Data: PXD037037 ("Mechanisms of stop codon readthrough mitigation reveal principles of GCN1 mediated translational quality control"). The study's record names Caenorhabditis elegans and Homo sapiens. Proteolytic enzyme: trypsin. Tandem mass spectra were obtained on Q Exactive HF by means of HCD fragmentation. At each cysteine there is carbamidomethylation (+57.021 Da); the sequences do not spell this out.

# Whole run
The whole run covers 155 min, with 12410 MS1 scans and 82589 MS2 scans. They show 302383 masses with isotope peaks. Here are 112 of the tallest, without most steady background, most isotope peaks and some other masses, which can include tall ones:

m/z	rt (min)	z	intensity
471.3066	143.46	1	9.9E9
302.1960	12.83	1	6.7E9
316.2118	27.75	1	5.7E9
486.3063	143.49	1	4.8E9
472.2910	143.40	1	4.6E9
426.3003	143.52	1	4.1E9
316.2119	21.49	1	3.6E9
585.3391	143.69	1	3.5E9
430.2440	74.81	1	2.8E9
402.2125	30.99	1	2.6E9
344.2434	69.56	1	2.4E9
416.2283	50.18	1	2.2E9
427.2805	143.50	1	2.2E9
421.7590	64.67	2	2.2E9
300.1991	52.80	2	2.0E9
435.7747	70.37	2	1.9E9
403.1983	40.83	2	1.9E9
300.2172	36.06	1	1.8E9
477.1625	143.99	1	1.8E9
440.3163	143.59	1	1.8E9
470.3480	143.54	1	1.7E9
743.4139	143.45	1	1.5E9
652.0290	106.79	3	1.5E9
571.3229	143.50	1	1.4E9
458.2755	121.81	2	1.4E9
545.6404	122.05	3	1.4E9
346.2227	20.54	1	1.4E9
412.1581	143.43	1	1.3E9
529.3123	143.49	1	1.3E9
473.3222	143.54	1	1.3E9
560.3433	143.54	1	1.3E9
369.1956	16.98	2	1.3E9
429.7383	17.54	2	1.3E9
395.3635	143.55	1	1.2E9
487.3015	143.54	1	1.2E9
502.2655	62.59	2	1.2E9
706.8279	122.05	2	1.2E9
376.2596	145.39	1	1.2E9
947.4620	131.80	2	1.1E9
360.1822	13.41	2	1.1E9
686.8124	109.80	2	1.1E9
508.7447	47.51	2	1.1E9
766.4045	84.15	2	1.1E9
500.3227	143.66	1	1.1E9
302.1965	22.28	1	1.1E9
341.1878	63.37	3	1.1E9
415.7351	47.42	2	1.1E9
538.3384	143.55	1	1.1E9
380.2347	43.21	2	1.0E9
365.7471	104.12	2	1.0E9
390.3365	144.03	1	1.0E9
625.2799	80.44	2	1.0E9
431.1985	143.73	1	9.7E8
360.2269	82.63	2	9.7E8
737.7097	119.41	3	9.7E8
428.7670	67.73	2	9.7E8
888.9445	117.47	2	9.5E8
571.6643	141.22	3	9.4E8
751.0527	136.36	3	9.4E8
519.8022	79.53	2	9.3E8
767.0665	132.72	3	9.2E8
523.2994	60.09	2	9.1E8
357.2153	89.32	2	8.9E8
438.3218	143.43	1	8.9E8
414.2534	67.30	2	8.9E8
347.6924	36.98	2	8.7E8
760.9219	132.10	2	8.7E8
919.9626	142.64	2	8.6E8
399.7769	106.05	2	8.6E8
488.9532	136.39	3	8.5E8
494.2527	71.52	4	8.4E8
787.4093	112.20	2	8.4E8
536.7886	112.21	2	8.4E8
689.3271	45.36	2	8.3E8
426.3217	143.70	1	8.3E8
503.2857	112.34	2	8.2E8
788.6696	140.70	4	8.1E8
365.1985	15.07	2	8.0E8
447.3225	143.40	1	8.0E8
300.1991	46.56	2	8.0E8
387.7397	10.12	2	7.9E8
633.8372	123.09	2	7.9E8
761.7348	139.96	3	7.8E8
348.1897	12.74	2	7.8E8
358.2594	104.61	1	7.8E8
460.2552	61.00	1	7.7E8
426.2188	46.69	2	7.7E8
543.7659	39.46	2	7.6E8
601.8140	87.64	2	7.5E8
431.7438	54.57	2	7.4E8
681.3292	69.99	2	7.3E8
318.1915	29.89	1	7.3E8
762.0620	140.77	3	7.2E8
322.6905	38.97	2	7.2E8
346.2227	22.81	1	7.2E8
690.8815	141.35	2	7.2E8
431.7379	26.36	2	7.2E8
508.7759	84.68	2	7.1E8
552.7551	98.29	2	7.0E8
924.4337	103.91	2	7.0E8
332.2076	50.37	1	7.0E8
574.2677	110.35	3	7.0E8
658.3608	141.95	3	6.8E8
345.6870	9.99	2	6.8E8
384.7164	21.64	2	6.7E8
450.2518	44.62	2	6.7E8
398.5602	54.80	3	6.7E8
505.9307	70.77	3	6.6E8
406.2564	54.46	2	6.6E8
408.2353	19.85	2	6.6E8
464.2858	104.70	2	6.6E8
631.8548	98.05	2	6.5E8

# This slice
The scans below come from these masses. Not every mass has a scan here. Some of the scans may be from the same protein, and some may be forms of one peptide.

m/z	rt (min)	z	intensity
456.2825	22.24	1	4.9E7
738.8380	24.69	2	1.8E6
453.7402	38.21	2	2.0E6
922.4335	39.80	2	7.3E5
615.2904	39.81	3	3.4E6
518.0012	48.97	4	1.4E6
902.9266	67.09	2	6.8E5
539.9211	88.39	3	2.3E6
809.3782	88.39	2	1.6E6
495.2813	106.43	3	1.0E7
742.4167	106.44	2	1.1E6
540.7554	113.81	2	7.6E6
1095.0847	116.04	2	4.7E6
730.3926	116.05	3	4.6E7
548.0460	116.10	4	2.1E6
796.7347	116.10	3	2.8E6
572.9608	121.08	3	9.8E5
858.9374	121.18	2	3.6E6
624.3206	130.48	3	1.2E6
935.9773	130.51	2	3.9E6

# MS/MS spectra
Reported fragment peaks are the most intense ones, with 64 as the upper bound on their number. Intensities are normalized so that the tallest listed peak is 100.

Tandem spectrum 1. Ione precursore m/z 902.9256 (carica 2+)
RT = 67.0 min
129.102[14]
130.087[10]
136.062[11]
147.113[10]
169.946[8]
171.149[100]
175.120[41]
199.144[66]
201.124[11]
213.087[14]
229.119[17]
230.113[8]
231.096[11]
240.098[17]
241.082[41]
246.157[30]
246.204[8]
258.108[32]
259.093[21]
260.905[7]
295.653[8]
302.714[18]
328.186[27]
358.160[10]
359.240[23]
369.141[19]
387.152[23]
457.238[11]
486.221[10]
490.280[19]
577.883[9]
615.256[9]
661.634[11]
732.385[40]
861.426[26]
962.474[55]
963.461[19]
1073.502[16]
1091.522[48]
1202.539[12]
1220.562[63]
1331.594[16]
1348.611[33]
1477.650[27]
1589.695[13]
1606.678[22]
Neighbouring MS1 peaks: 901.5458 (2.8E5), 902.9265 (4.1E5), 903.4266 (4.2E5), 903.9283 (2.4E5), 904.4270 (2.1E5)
Suggested sequence: VVEEQEETENQMLAR, high
Source protein: Nulp1-pending protein (CELE_K07A12.1, P90919)
Ion assignments: {"171.149": "a2", "175.120": "y1", "199.144": "b2", "201.124": "int. VE-CO", "213.087": "int. ET-H2O", "229.119": "int. VE", "230.113": "int. EQ-CO", "231.096": "int. ET", "240.098": "int. EQ-H2O", "241.082": "int. EE-H2O", "246.157": "y2", "258.108": "int. EQ", "259.093": "int. EE", "328.186": "b3", "358.160": "int. VEE", "359.240": "y3", "369.141": "int. EEQ-H2O", "387.152": "int. EEQ", "486.221": "int. VEEQ", "490.280": "y4", "732.385": "y6", "861.426": "y7", "962.474": "y8", "1073.502": "y9-H2O", "1091.522": "y9", "1202.539": "y10-H2O", "1220.562": "y10", "1331.594": "y11-NH3", "1348.611": "y11", "1477.650": "y12", "1589.695": "y13-NH3"}

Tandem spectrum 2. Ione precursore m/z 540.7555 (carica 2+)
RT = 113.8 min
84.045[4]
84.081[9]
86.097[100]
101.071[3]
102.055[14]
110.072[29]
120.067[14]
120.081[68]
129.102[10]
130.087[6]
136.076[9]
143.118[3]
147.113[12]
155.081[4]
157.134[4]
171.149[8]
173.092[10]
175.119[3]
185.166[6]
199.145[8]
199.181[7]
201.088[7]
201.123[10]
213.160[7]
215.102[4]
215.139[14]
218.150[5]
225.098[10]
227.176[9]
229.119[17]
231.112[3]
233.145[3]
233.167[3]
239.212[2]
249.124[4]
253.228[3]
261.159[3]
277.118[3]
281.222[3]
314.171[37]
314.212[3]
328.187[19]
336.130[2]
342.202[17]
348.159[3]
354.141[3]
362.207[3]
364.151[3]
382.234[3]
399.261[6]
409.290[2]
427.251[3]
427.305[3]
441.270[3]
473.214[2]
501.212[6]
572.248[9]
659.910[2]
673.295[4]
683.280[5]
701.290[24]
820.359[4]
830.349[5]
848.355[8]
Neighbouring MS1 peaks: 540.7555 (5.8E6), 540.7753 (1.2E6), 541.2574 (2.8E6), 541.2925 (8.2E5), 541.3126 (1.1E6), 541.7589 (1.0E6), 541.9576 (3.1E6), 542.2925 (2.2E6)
Suggested sequence: HSEFAEFLT, high
Source protein: COP9 signalosome complex subunit 4 (csn-4, Q9N359)
Ion assignments: {"84.045": "immonium E-H2O", "86.097": "immonium L/I", "102.055": "y1-H2O", "110.072": "immonium H", "120.067": "y1", "120.081": "immonium F", "173.092": "int. AE-CO", "201.088": "int. AE", "215.139": "y2-H2O", "225.098": "b2", "233.145": "y2", "233.167": "int. FL-CO", "249.124": "int. EF-CO", "261.159": "int. FL", "277.118": "int. EF", "336.130": "b3-H2O", "348.159": "int. EFA", "354.141": "b3", "362.207": "y3-H2O", "364.151": "int. SEF", "473.214": "a4", "501.212": "b4", "572.248": "b5", "673.295": "a6", "683.280": "b6-H2O", "701.290": "b6", "820.359": "a7", "830.349": "b7-H2O", "848.355": "b7"}

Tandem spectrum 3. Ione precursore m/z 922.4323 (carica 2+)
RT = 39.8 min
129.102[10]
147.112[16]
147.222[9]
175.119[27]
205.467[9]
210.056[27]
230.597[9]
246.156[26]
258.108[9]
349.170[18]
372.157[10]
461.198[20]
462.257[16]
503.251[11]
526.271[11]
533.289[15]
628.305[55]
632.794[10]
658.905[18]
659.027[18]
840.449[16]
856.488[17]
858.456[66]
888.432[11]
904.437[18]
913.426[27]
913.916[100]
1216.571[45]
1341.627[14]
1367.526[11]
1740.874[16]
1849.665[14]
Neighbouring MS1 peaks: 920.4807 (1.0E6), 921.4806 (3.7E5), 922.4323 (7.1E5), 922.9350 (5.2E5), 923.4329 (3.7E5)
Suggested sequence: RNELDAQEAQGEAGEAR, fairly high
Source protein: Nulp1-pending protein (CELE_K07A12.1, P90919)
Ion assignments: {"175.119": "y1", "246.156": "y2", "258.108": "int. QE", "503.251": "y5", "628.305": "b5", "888.432": "y9", "913.426": "prec-H2O++", "913.916": "prec-NH3++", "1216.571": "y12", "1341.627": "b12"}

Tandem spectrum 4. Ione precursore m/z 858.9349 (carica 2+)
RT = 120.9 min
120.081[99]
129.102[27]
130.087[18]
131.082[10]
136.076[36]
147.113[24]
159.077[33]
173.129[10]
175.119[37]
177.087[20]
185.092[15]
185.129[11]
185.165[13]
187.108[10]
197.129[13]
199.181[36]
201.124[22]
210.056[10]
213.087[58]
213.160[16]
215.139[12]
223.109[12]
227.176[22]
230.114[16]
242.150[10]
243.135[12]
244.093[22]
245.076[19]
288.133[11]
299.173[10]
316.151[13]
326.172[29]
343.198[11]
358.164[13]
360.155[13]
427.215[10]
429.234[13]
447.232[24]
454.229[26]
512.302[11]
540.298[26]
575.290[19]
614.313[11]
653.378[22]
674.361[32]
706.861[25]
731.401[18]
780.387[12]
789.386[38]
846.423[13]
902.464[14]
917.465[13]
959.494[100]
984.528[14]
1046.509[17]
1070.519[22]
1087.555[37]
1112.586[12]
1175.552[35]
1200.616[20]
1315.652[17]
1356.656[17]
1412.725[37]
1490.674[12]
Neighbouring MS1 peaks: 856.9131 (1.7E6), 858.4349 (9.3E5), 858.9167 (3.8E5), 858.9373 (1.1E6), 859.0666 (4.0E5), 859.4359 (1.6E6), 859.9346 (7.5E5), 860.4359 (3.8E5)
Suggested sequence: LLSDIEEADIENTVR, high
Source protein: IntraMembrane Protease (IMPAS) family (imp-3, A0A0K3AUD2)
Ion assignments: {"175.119": "y1", "199.181": "a2", "227.176": "b2", "429.234": "b4", "731.401": "y6", "846.423": "y7", "917.465": "y8", "1046.509": "y9", "1175.552": "y10", "1490.674": "y13"}

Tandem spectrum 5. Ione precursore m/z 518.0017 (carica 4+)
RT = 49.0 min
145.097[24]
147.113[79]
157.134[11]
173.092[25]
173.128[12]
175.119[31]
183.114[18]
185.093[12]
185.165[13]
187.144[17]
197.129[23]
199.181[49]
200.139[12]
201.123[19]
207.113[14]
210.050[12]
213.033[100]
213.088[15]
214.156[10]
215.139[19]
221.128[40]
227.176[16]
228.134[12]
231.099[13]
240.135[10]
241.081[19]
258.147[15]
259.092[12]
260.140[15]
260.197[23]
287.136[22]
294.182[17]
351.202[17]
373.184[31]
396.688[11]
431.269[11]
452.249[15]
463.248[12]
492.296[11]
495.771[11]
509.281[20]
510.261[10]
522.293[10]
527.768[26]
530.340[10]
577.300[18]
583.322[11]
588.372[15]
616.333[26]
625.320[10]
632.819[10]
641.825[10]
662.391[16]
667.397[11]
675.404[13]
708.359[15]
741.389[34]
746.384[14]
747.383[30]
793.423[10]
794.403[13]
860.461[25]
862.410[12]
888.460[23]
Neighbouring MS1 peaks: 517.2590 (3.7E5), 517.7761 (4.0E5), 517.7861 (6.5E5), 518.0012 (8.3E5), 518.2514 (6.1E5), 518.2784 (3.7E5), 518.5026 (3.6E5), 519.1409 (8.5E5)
Suggested sequence: TANLEEEEVEEEHVQRK, high
Source protein: Nulp1-pending protein (CELE_K07A12.1, P90919)
Ion assignments: {"145.097": "a2", "147.113": "y1", "173.092": "b2", "287.136": "b3", "431.269": "y3", "463.248": "y7++", "527.768": "y8++", "530.340": "y4", "577.300": "y9++", "632.819": "y10-H2O++", "641.825": "y10++", "667.397": "y5"}
Probable co-eluting peptide: TRDPITGFK, 2+, precursor 517.79. Ions: y2 294.182, y3 351.202, b3 373.184, y4 452.249, b5 583.322, y6 662.391, b7 741.389, b8 888.460

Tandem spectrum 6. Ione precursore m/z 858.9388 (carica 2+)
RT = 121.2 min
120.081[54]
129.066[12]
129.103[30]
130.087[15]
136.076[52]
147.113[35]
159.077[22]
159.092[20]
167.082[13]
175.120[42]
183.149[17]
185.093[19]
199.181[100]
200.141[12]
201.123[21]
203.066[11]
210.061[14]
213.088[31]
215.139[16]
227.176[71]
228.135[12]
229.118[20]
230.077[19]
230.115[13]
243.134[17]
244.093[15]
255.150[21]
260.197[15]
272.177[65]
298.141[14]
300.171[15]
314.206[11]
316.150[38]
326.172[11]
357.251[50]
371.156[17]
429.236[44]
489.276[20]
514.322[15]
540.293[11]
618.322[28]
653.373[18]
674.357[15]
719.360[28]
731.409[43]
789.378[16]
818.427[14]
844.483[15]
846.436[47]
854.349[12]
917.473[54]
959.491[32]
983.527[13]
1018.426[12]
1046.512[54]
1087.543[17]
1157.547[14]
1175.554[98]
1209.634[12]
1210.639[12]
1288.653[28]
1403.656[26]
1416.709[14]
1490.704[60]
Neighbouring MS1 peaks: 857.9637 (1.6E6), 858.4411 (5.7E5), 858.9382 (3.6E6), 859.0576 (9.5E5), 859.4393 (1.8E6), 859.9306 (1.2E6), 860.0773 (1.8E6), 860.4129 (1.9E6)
Same precursor as scan 4 and at about the same time. Recurring here: that scan's b4, y1, y6, y7, y8, y9, y10 and y13.
Suggested sequence: LLSDIEEADIENTVR, high
Source protein: IntraMembrane Protease (IMPAS) family (imp-3, A0A0K3AUD2)
Ion assignments: {"175.120": "y1", "199.181": "a2", "201.123": "int. LS", "203.066": "int. SD", "215.139": "int. IE-CO", "227.176": "b2", "229.118": "int. DI", "243.134": "int. IE", "244.093": "int. EN", "298.141": "int. LSD-H2O", "314.206": "b3", "316.150": "int. LSD", "429.236": "b4", "489.276": "y4", "618.322": "y5", "731.409": "y6", "846.436": "y7", "917.473": "y8", "1046.512": "y9", "1157.547": "y10-H2O", "1175.554": "y10", "1288.653": "y11", "1403.656": "y12", "1490.704": "y13"}

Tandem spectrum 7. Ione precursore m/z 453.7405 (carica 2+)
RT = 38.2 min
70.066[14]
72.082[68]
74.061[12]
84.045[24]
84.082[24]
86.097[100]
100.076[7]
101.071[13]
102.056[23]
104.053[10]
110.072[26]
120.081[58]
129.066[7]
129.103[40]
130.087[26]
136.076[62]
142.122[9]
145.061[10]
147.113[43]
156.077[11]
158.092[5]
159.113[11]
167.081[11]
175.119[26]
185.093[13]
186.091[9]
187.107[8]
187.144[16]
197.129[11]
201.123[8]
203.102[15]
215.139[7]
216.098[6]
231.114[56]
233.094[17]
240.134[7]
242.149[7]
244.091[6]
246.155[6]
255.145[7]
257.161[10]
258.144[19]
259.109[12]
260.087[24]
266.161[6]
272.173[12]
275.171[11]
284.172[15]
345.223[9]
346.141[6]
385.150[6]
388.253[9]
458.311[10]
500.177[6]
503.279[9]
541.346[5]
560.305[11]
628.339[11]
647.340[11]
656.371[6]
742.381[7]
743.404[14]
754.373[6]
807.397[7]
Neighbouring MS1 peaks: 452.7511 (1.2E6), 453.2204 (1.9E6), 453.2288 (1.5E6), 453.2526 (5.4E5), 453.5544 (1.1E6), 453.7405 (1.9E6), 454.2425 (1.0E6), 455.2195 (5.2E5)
Suggested sequence: VSDM[Oxidation]IVAR, high
Source protein: COP9 signalosome complex subunit 4 (csn-4, Q9N359)
Ion assignments: {"72.082": "immonium V", "86.097": "immonium L/I", "104.053": "immonium M", "158.092": "y1-NH3", "159.113": "a2", "175.119": "y1", "187.107": "b2", "246.155": "y2", "345.223": "y3", "458.311": "y4", "541.346": "y5-CH4SO", "656.371": "y6-CH4SO", "743.404": "y7-CH4SO", "807.397": "y7"}

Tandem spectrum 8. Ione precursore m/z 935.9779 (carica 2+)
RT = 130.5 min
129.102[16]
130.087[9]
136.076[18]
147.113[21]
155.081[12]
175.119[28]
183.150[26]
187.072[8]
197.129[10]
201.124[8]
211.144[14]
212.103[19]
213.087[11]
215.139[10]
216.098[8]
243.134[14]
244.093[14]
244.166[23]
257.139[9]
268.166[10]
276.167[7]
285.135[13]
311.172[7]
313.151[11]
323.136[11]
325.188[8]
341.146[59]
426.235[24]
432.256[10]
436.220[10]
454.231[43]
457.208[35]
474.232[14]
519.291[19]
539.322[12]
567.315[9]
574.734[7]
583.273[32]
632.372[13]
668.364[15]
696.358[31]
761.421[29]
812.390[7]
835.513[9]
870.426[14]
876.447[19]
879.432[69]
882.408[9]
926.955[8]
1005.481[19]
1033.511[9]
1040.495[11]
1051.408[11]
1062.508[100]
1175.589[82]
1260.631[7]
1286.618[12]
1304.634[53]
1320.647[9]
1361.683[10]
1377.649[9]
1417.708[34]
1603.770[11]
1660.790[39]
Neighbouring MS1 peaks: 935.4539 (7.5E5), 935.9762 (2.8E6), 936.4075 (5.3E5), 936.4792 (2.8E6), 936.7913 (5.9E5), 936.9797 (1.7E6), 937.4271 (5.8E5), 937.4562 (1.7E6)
Suggested sequence: LPGGELELGEDEISGVTR, high
Source protein: Cleavage and polyadenylation specificity factor subunit 5 (cfim-1, Q93716)
Ion assignments: {"155.081": "int. PG", "175.119": "y1", "183.150": "a2", "187.072": "int. GE", "201.124": "int. IS", "211.144": "b2", "212.103": "int. PGG", "215.139": "int. EL-CO", "243.134": "int. EL", "244.093": "int. GGE", "268.166": "b3", "276.167": "y2", "325.188": "b4", "341.146": "int. PGGE", "426.235": "a5", "432.256": "y4", "436.220": "b5-H2O", "454.231": "b5", "519.291": "y5", "539.322": "a6", "567.315": "b6", "583.273": "int. PGGELE", "632.372": "y6", "668.364": "a7", "696.358": "b7", "761.421": "y7", "870.426": "y17-H2O++", "876.447": "y8", "879.432": "y17++", "1005.481": "y9", "1062.508": "y10", "1175.589": "y11", "1286.618": "y12-H2O", "1304.634": "y12", "1417.708": "y13", "1603.770": "y15", "1660.790": "y16"}

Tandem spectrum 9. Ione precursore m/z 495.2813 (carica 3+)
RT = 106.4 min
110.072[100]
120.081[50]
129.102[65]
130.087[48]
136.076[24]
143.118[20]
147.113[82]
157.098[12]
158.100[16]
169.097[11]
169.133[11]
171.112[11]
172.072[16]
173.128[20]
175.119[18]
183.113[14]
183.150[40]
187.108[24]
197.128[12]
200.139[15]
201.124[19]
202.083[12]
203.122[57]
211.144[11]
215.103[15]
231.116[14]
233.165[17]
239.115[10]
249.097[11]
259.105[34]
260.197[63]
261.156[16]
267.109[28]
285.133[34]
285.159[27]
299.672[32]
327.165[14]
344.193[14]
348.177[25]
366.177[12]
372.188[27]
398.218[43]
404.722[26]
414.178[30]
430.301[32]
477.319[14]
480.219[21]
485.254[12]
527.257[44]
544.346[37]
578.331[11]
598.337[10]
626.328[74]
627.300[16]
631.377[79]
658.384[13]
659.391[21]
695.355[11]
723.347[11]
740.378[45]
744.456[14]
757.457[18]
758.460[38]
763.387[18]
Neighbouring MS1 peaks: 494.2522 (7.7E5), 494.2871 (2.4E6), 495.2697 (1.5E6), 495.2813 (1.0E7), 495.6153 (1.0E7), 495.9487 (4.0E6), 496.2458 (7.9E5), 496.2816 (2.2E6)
Suggested sequence: IFHEVNLSNGLIK, high
Source protein: WD_REPEATS_REGION domain-containing protein (CELE_K05C4.5, Q9XUU8)
Ion assignments: {"110.072": "immonium H", "120.081": "immonium F", "129.102": "y1-H2O", "130.087": "y1-NH3", "143.118": "int. GL-CO", "147.113": "y1", "171.112": "int. GL", "172.072": "int. NG", "173.128": "int. LS-CO", "183.113": "int. LS-H2O", "201.124": "int. LS", "202.083": "int. SN", "233.165": "a2", "239.115": "int. HE-CO", "249.097": "int. HE-H2O", "259.105": "int. SNG", "260.197": "y2", "261.156": "b2", "267.109": "int. HE", "285.133": "int. FH", "366.177": "int. HEV", "372.188": "int. LSNG", "398.218": "b3", "414.178": "int. FHE", "430.301": "y4", "480.219": "int. HEVN", "527.257": "b4", "544.346": "y5", "598.337": "a5", "626.328": "b5", "631.377": "y6", "723.347": "b6-NH3", "740.378": "b6", "744.456": "y7"}

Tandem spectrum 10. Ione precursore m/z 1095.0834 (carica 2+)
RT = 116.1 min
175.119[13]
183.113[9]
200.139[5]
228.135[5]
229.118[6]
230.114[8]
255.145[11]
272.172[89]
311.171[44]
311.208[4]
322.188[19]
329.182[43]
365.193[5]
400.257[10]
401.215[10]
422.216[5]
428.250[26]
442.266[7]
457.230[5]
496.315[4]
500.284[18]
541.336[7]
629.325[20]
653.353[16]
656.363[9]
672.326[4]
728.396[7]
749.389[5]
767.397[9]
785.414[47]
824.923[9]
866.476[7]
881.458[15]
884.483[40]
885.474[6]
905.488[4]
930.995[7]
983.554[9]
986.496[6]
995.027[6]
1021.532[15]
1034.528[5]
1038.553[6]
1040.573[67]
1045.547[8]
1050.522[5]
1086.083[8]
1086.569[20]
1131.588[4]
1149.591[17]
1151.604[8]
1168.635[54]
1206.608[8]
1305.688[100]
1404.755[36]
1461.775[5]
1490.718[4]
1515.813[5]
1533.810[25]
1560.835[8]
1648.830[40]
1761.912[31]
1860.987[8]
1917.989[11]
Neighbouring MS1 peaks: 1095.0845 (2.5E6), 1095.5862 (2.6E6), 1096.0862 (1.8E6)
Suggested sequence: VTQVLDEVHQGVVGVEVEPR, high
Source protein: Late endosomal/lysosomal adaptor and MAPK and MTOR activator 1 (CELE_Y45G5AL.1, Q8WTM0)
Ion assignments: {"175.119": "y1", "183.113": "b2-H2O", "200.139": "int. QV-CO", "228.135": "int. QV", "229.118": "int. LD", "230.114": "int. TQ", "255.145": "y2-NH3", "272.172": "y2", "311.171": "b3-H2O", "329.182": "b3", "365.193": "int. VHQ", "400.257": "a4", "401.215": "y3", "422.216": "int. VHQG", "428.250": "b4", "442.266": "int. TQVL", "457.230": "int. VLDE", "500.284": "y4", "541.336": "b5", "629.325": "y5", "653.353": "b12++", "656.363": "b6", "728.396": "y6", "767.397": "y14++", "785.414": "b7", "824.923": "y15++", "881.458": "y16++", "884.483": "b8", "930.995": "y17++", "983.554": "y9", "995.027": "y18++", "1021.532": "b9", "1040.573": "y10", "1045.547": "y19++", "1086.083": "prec-H2O++", "1086.569": "prec-NH3++", "1131.588": "b10-H2O", "1149.591": "b10", "1151.604": "y11-NH3", "1168.635": "y11", "1206.608": "b11", "1305.688": "b12", "1404.755": "b13", "1461.775": "b14", "1515.813": "y14-H2O", "1533.810": "y14", "1560.835": "b15", "1648.830": "y15", "1761.912": "y16", "1860.987": "y17", "1917.989": "b18"}

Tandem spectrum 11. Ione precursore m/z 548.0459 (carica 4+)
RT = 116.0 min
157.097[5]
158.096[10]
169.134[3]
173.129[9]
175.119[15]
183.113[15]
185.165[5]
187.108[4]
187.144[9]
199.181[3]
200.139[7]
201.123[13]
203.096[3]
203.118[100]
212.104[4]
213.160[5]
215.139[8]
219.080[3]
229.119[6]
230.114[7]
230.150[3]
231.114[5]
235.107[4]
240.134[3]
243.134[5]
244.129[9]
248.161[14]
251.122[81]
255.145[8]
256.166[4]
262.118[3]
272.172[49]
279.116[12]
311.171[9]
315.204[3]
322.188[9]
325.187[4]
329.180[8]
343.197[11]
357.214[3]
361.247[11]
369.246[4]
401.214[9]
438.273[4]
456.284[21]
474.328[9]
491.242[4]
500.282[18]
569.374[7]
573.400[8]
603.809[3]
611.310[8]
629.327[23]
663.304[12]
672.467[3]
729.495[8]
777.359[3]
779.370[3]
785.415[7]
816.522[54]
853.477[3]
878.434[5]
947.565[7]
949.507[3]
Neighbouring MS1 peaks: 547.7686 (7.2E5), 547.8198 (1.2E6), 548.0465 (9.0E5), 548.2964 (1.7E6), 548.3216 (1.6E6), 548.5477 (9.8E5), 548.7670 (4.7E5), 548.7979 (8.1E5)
The same neutral mass as scan 10, in a different charge state and at about the same time. The peaks in common include scan 10's b3, y1, y2, y3, y4 and y5.
Suggested sequence: VTQVLDEVHQGVVGVEVEPR, fairly high
Source protein: Late endosomal/lysosomal adaptor and MAPK and MTOR activator 1 (CELE_Y45G5AL.1, Q8WTM0)
Ion assignments: {"173.129": "a2", "175.119": "y1", "183.113": "b2-H2O", "201.123": "b2", "255.145": "y2-NH3", "256.166": "int. GVV", "272.172": "y2", "311.171": "b3-H2O", "329.180": "b3", "401.214": "y3", "500.282": "y4", "603.809": "b11++", "611.310": "y5-H2O", "629.327": "y5"}

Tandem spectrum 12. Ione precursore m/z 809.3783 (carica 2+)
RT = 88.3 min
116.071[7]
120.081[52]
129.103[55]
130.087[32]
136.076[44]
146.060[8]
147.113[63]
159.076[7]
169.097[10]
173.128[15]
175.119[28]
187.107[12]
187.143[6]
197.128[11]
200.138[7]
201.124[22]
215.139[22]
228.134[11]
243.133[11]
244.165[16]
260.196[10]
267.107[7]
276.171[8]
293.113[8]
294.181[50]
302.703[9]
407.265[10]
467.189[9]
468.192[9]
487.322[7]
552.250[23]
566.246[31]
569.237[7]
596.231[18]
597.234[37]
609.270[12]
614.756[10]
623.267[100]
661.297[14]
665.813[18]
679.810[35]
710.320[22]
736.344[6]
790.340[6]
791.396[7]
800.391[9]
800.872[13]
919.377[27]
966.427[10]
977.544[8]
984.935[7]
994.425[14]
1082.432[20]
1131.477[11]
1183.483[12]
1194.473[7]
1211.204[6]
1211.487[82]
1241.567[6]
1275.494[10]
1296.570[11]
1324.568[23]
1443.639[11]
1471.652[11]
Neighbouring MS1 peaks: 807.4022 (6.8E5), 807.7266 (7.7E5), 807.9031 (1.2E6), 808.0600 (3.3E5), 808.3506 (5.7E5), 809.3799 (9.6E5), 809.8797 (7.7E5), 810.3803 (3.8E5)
Suggested sequence: RPYEDEEYEIFK, high
Source protein: RRM domain-containing protein (hrpc-1, Q9TZI2)
Ion assignments: {"120.081": "immonium F", "129.103": "y1-H2O", "130.087": "y1-NH3", "136.076": "immonium Y", "147.113": "y1", "215.139": "int. EI-CO", "243.133": "int. EI", "276.171": "y2-H2O", "293.113": "int. YE", "294.181": "y2", "407.265": "y3", "597.234": "b9-H2O++", "661.297": "b5", "790.340": "b6", "800.872": "prec-NH3++", "919.377": "b7", "1082.432": "b8", "1194.473": "b9-NH3", "1211.487": "b9", "1296.570": "a10", "1324.568": "b10", "1443.639": "y11-H2O", "1471.652": "b11"}

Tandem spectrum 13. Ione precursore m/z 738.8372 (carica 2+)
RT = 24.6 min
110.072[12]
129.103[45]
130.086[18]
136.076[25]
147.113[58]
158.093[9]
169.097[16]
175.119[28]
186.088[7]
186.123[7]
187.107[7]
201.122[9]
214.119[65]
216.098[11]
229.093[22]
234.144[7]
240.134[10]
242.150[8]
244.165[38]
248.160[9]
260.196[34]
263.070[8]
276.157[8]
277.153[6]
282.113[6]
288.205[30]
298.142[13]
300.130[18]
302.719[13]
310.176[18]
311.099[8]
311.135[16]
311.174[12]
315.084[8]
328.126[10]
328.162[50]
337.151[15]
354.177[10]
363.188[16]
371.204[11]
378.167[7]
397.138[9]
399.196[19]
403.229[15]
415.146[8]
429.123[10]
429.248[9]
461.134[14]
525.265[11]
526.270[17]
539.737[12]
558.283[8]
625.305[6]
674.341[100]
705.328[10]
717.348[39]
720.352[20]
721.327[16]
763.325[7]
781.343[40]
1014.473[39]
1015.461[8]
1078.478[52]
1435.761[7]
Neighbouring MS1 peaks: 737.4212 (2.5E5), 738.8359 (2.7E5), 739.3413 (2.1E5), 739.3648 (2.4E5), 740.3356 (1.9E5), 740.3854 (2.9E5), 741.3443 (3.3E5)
Suggested sequence: VNNAPAEPM[Oxidation]DTSSK, fairly high
Source protein: NADAR domain-containing protein (CELE_F40F8.11, Q0G828)
Ion assignments: {"129.103": "y1-H2O", "130.086": "y1-NH3", "147.113": "y1", "186.123": "a2", "214.119": "b2", "234.144": "y2", "240.134": "int. APA", "298.142": "int. PAE", "300.130": "int. NNA", "311.135": "b3-NH3", "328.162": "b3", "354.177": "int. NAPA", "371.204": "a4", "399.196": "b4", "539.737": "y10++", "763.325": "y7-H2O", "781.343": "y7", "1014.473": "y10-CH4SO", "1078.478": "y10"}

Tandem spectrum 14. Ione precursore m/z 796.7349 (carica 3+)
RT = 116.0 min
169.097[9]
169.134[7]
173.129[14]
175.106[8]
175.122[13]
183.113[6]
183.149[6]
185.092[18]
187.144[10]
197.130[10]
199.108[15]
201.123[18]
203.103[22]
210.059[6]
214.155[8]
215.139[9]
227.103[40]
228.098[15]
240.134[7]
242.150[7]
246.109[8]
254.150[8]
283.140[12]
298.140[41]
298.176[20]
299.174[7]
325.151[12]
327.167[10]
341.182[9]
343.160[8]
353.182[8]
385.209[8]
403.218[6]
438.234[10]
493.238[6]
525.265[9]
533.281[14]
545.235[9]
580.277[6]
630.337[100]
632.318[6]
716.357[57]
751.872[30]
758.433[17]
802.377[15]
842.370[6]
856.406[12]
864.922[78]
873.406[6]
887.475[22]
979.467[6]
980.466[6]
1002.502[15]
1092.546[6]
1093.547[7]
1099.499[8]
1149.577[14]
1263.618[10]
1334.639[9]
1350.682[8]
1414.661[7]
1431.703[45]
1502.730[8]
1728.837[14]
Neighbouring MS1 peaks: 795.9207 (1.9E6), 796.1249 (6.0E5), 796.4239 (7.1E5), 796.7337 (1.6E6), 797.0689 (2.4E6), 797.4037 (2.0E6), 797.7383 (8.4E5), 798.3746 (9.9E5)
Suggested sequence: TTISASVPEAPANFDEKPPFNR, high
Source protein: Cleavage and polyadenylation specificity factor subunit 5 (cfim-1, Q93716)
Ion assignments: {"169.097": "int. AP", "169.134": "int. VP-CO", "173.129": "int. IS-CO", "175.106": "a2", "175.122": "y1", "183.113": "int. IS-H2O", "185.092": "b2-H2O", "187.144": "int. TI-CO", "197.130": "int. VP", "199.108": "int. PE-CO", "201.123": "int. IS", "203.103": "b2", "215.139": "int. TI", "227.103": "int. PE", "228.098": "int. SAS-H2O", "240.134": "int. APA", "246.109": "int. SAS", "283.140": "int. PAN", "298.140": "int. PEA", "298.176": "b3-H2O", "385.209": "b4-H2O", "403.218": "b4", "493.238": "y8-NH3++", "533.281": "y4", "545.235": "int. PANFD", "580.277": "int. PEAPAN", "630.337": "y5", "632.318": "y10++", "716.357": "y12++", "751.872": "y13++", "758.433": "y6", "856.406": "y15-NH3++", "864.922": "y15++", "887.475": "y7", "1002.502": "y8", "1093.547": "y20++", "1149.577": "y9", "1263.618": "y10", "1334.639": "y11", "1414.661": "y12-NH3", "1431.703": "y12", "1502.730": "y13", "1728.837": "y15"}

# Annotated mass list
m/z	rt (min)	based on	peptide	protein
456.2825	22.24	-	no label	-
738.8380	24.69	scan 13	VNNAPAEPM[Oxidation]DTSSK	NADAR domain-containing protein (Q0G828)
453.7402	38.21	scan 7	VSDM[Oxidation]IVAR	csn-4
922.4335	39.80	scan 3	RNELDAQEAQGEAGEAR	Nulp1-pending protein (P90919)
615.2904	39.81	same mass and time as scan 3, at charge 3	RNELDAQEAQGEAGEAR	Nulp1-pending protein (P90919)
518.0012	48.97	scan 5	TANLEEEEVEEEHVQRK	Nulp1-pending protein (P90919)
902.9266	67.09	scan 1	VVEEQEETENQMLAR	Nulp1-pending protein (P90919)
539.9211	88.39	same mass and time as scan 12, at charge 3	RPYEDEEYEIFK	hrpc-1
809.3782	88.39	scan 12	RPYEDEEYEIFK	hrpc-1
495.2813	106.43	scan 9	IFHEVNLSNGLIK	WD_REPEATS_REGION domain-containing protein (Q9XUU8)
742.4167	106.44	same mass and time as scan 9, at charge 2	IFHEVNLSNGLIK	WD_REPEATS_REGION domain-containing protein (Q9XUU8)
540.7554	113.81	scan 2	HSEFAEFLT	csn-4
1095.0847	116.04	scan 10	VTQVLDEVHQGVVGVEVEPR	Late endosomal/lysosomal adaptor and MAPK and MTOR activator 1 (Q8WTM0)
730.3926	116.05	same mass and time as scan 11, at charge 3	VTQVLDEVHQGVVGVEVEPR	Late endosomal/lysosomal adaptor and MAPK and MTOR activator 1 (Q8WTM0)
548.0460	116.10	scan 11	VTQVLDEVHQGVVGVEVEPR	Late endosomal/lysosomal adaptor and MAPK and MTOR activator 1 (Q8WTM0)
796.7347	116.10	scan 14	TTISASVPEAPANFDEKPPFNR	cfim-1
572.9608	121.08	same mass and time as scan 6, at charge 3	LLSDIEEADIENTVR	imp-3
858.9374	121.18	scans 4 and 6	LLSDIEEADIENTVR	imp-3
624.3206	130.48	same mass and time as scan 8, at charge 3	LPGGELELGEDEISGVTR	cfim-1
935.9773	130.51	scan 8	LPGGELELGEDEISGVTR	cfim-1

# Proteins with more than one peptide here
- Scans 1, 3 and 5: 3 peptides of Nulp1-pending protein (CELE_K07A12.1, P90919). These scans cover residues 18-34, 86-100 and 602-618 of its 647 residues.
- Scans 2 and 7: 2 peptides of COP9 signalosome complex subunit 4 (csn-4, Q9N359). These scans cover residues 396-412 of its 412 residues.
- Scans 8 and 14: 2 peptides of Cleavage and polyadenylation specificity factor subunit 5 (cfim-1, Q93716). These scans cover residues 11-32 and 103-120 of its 227 residues.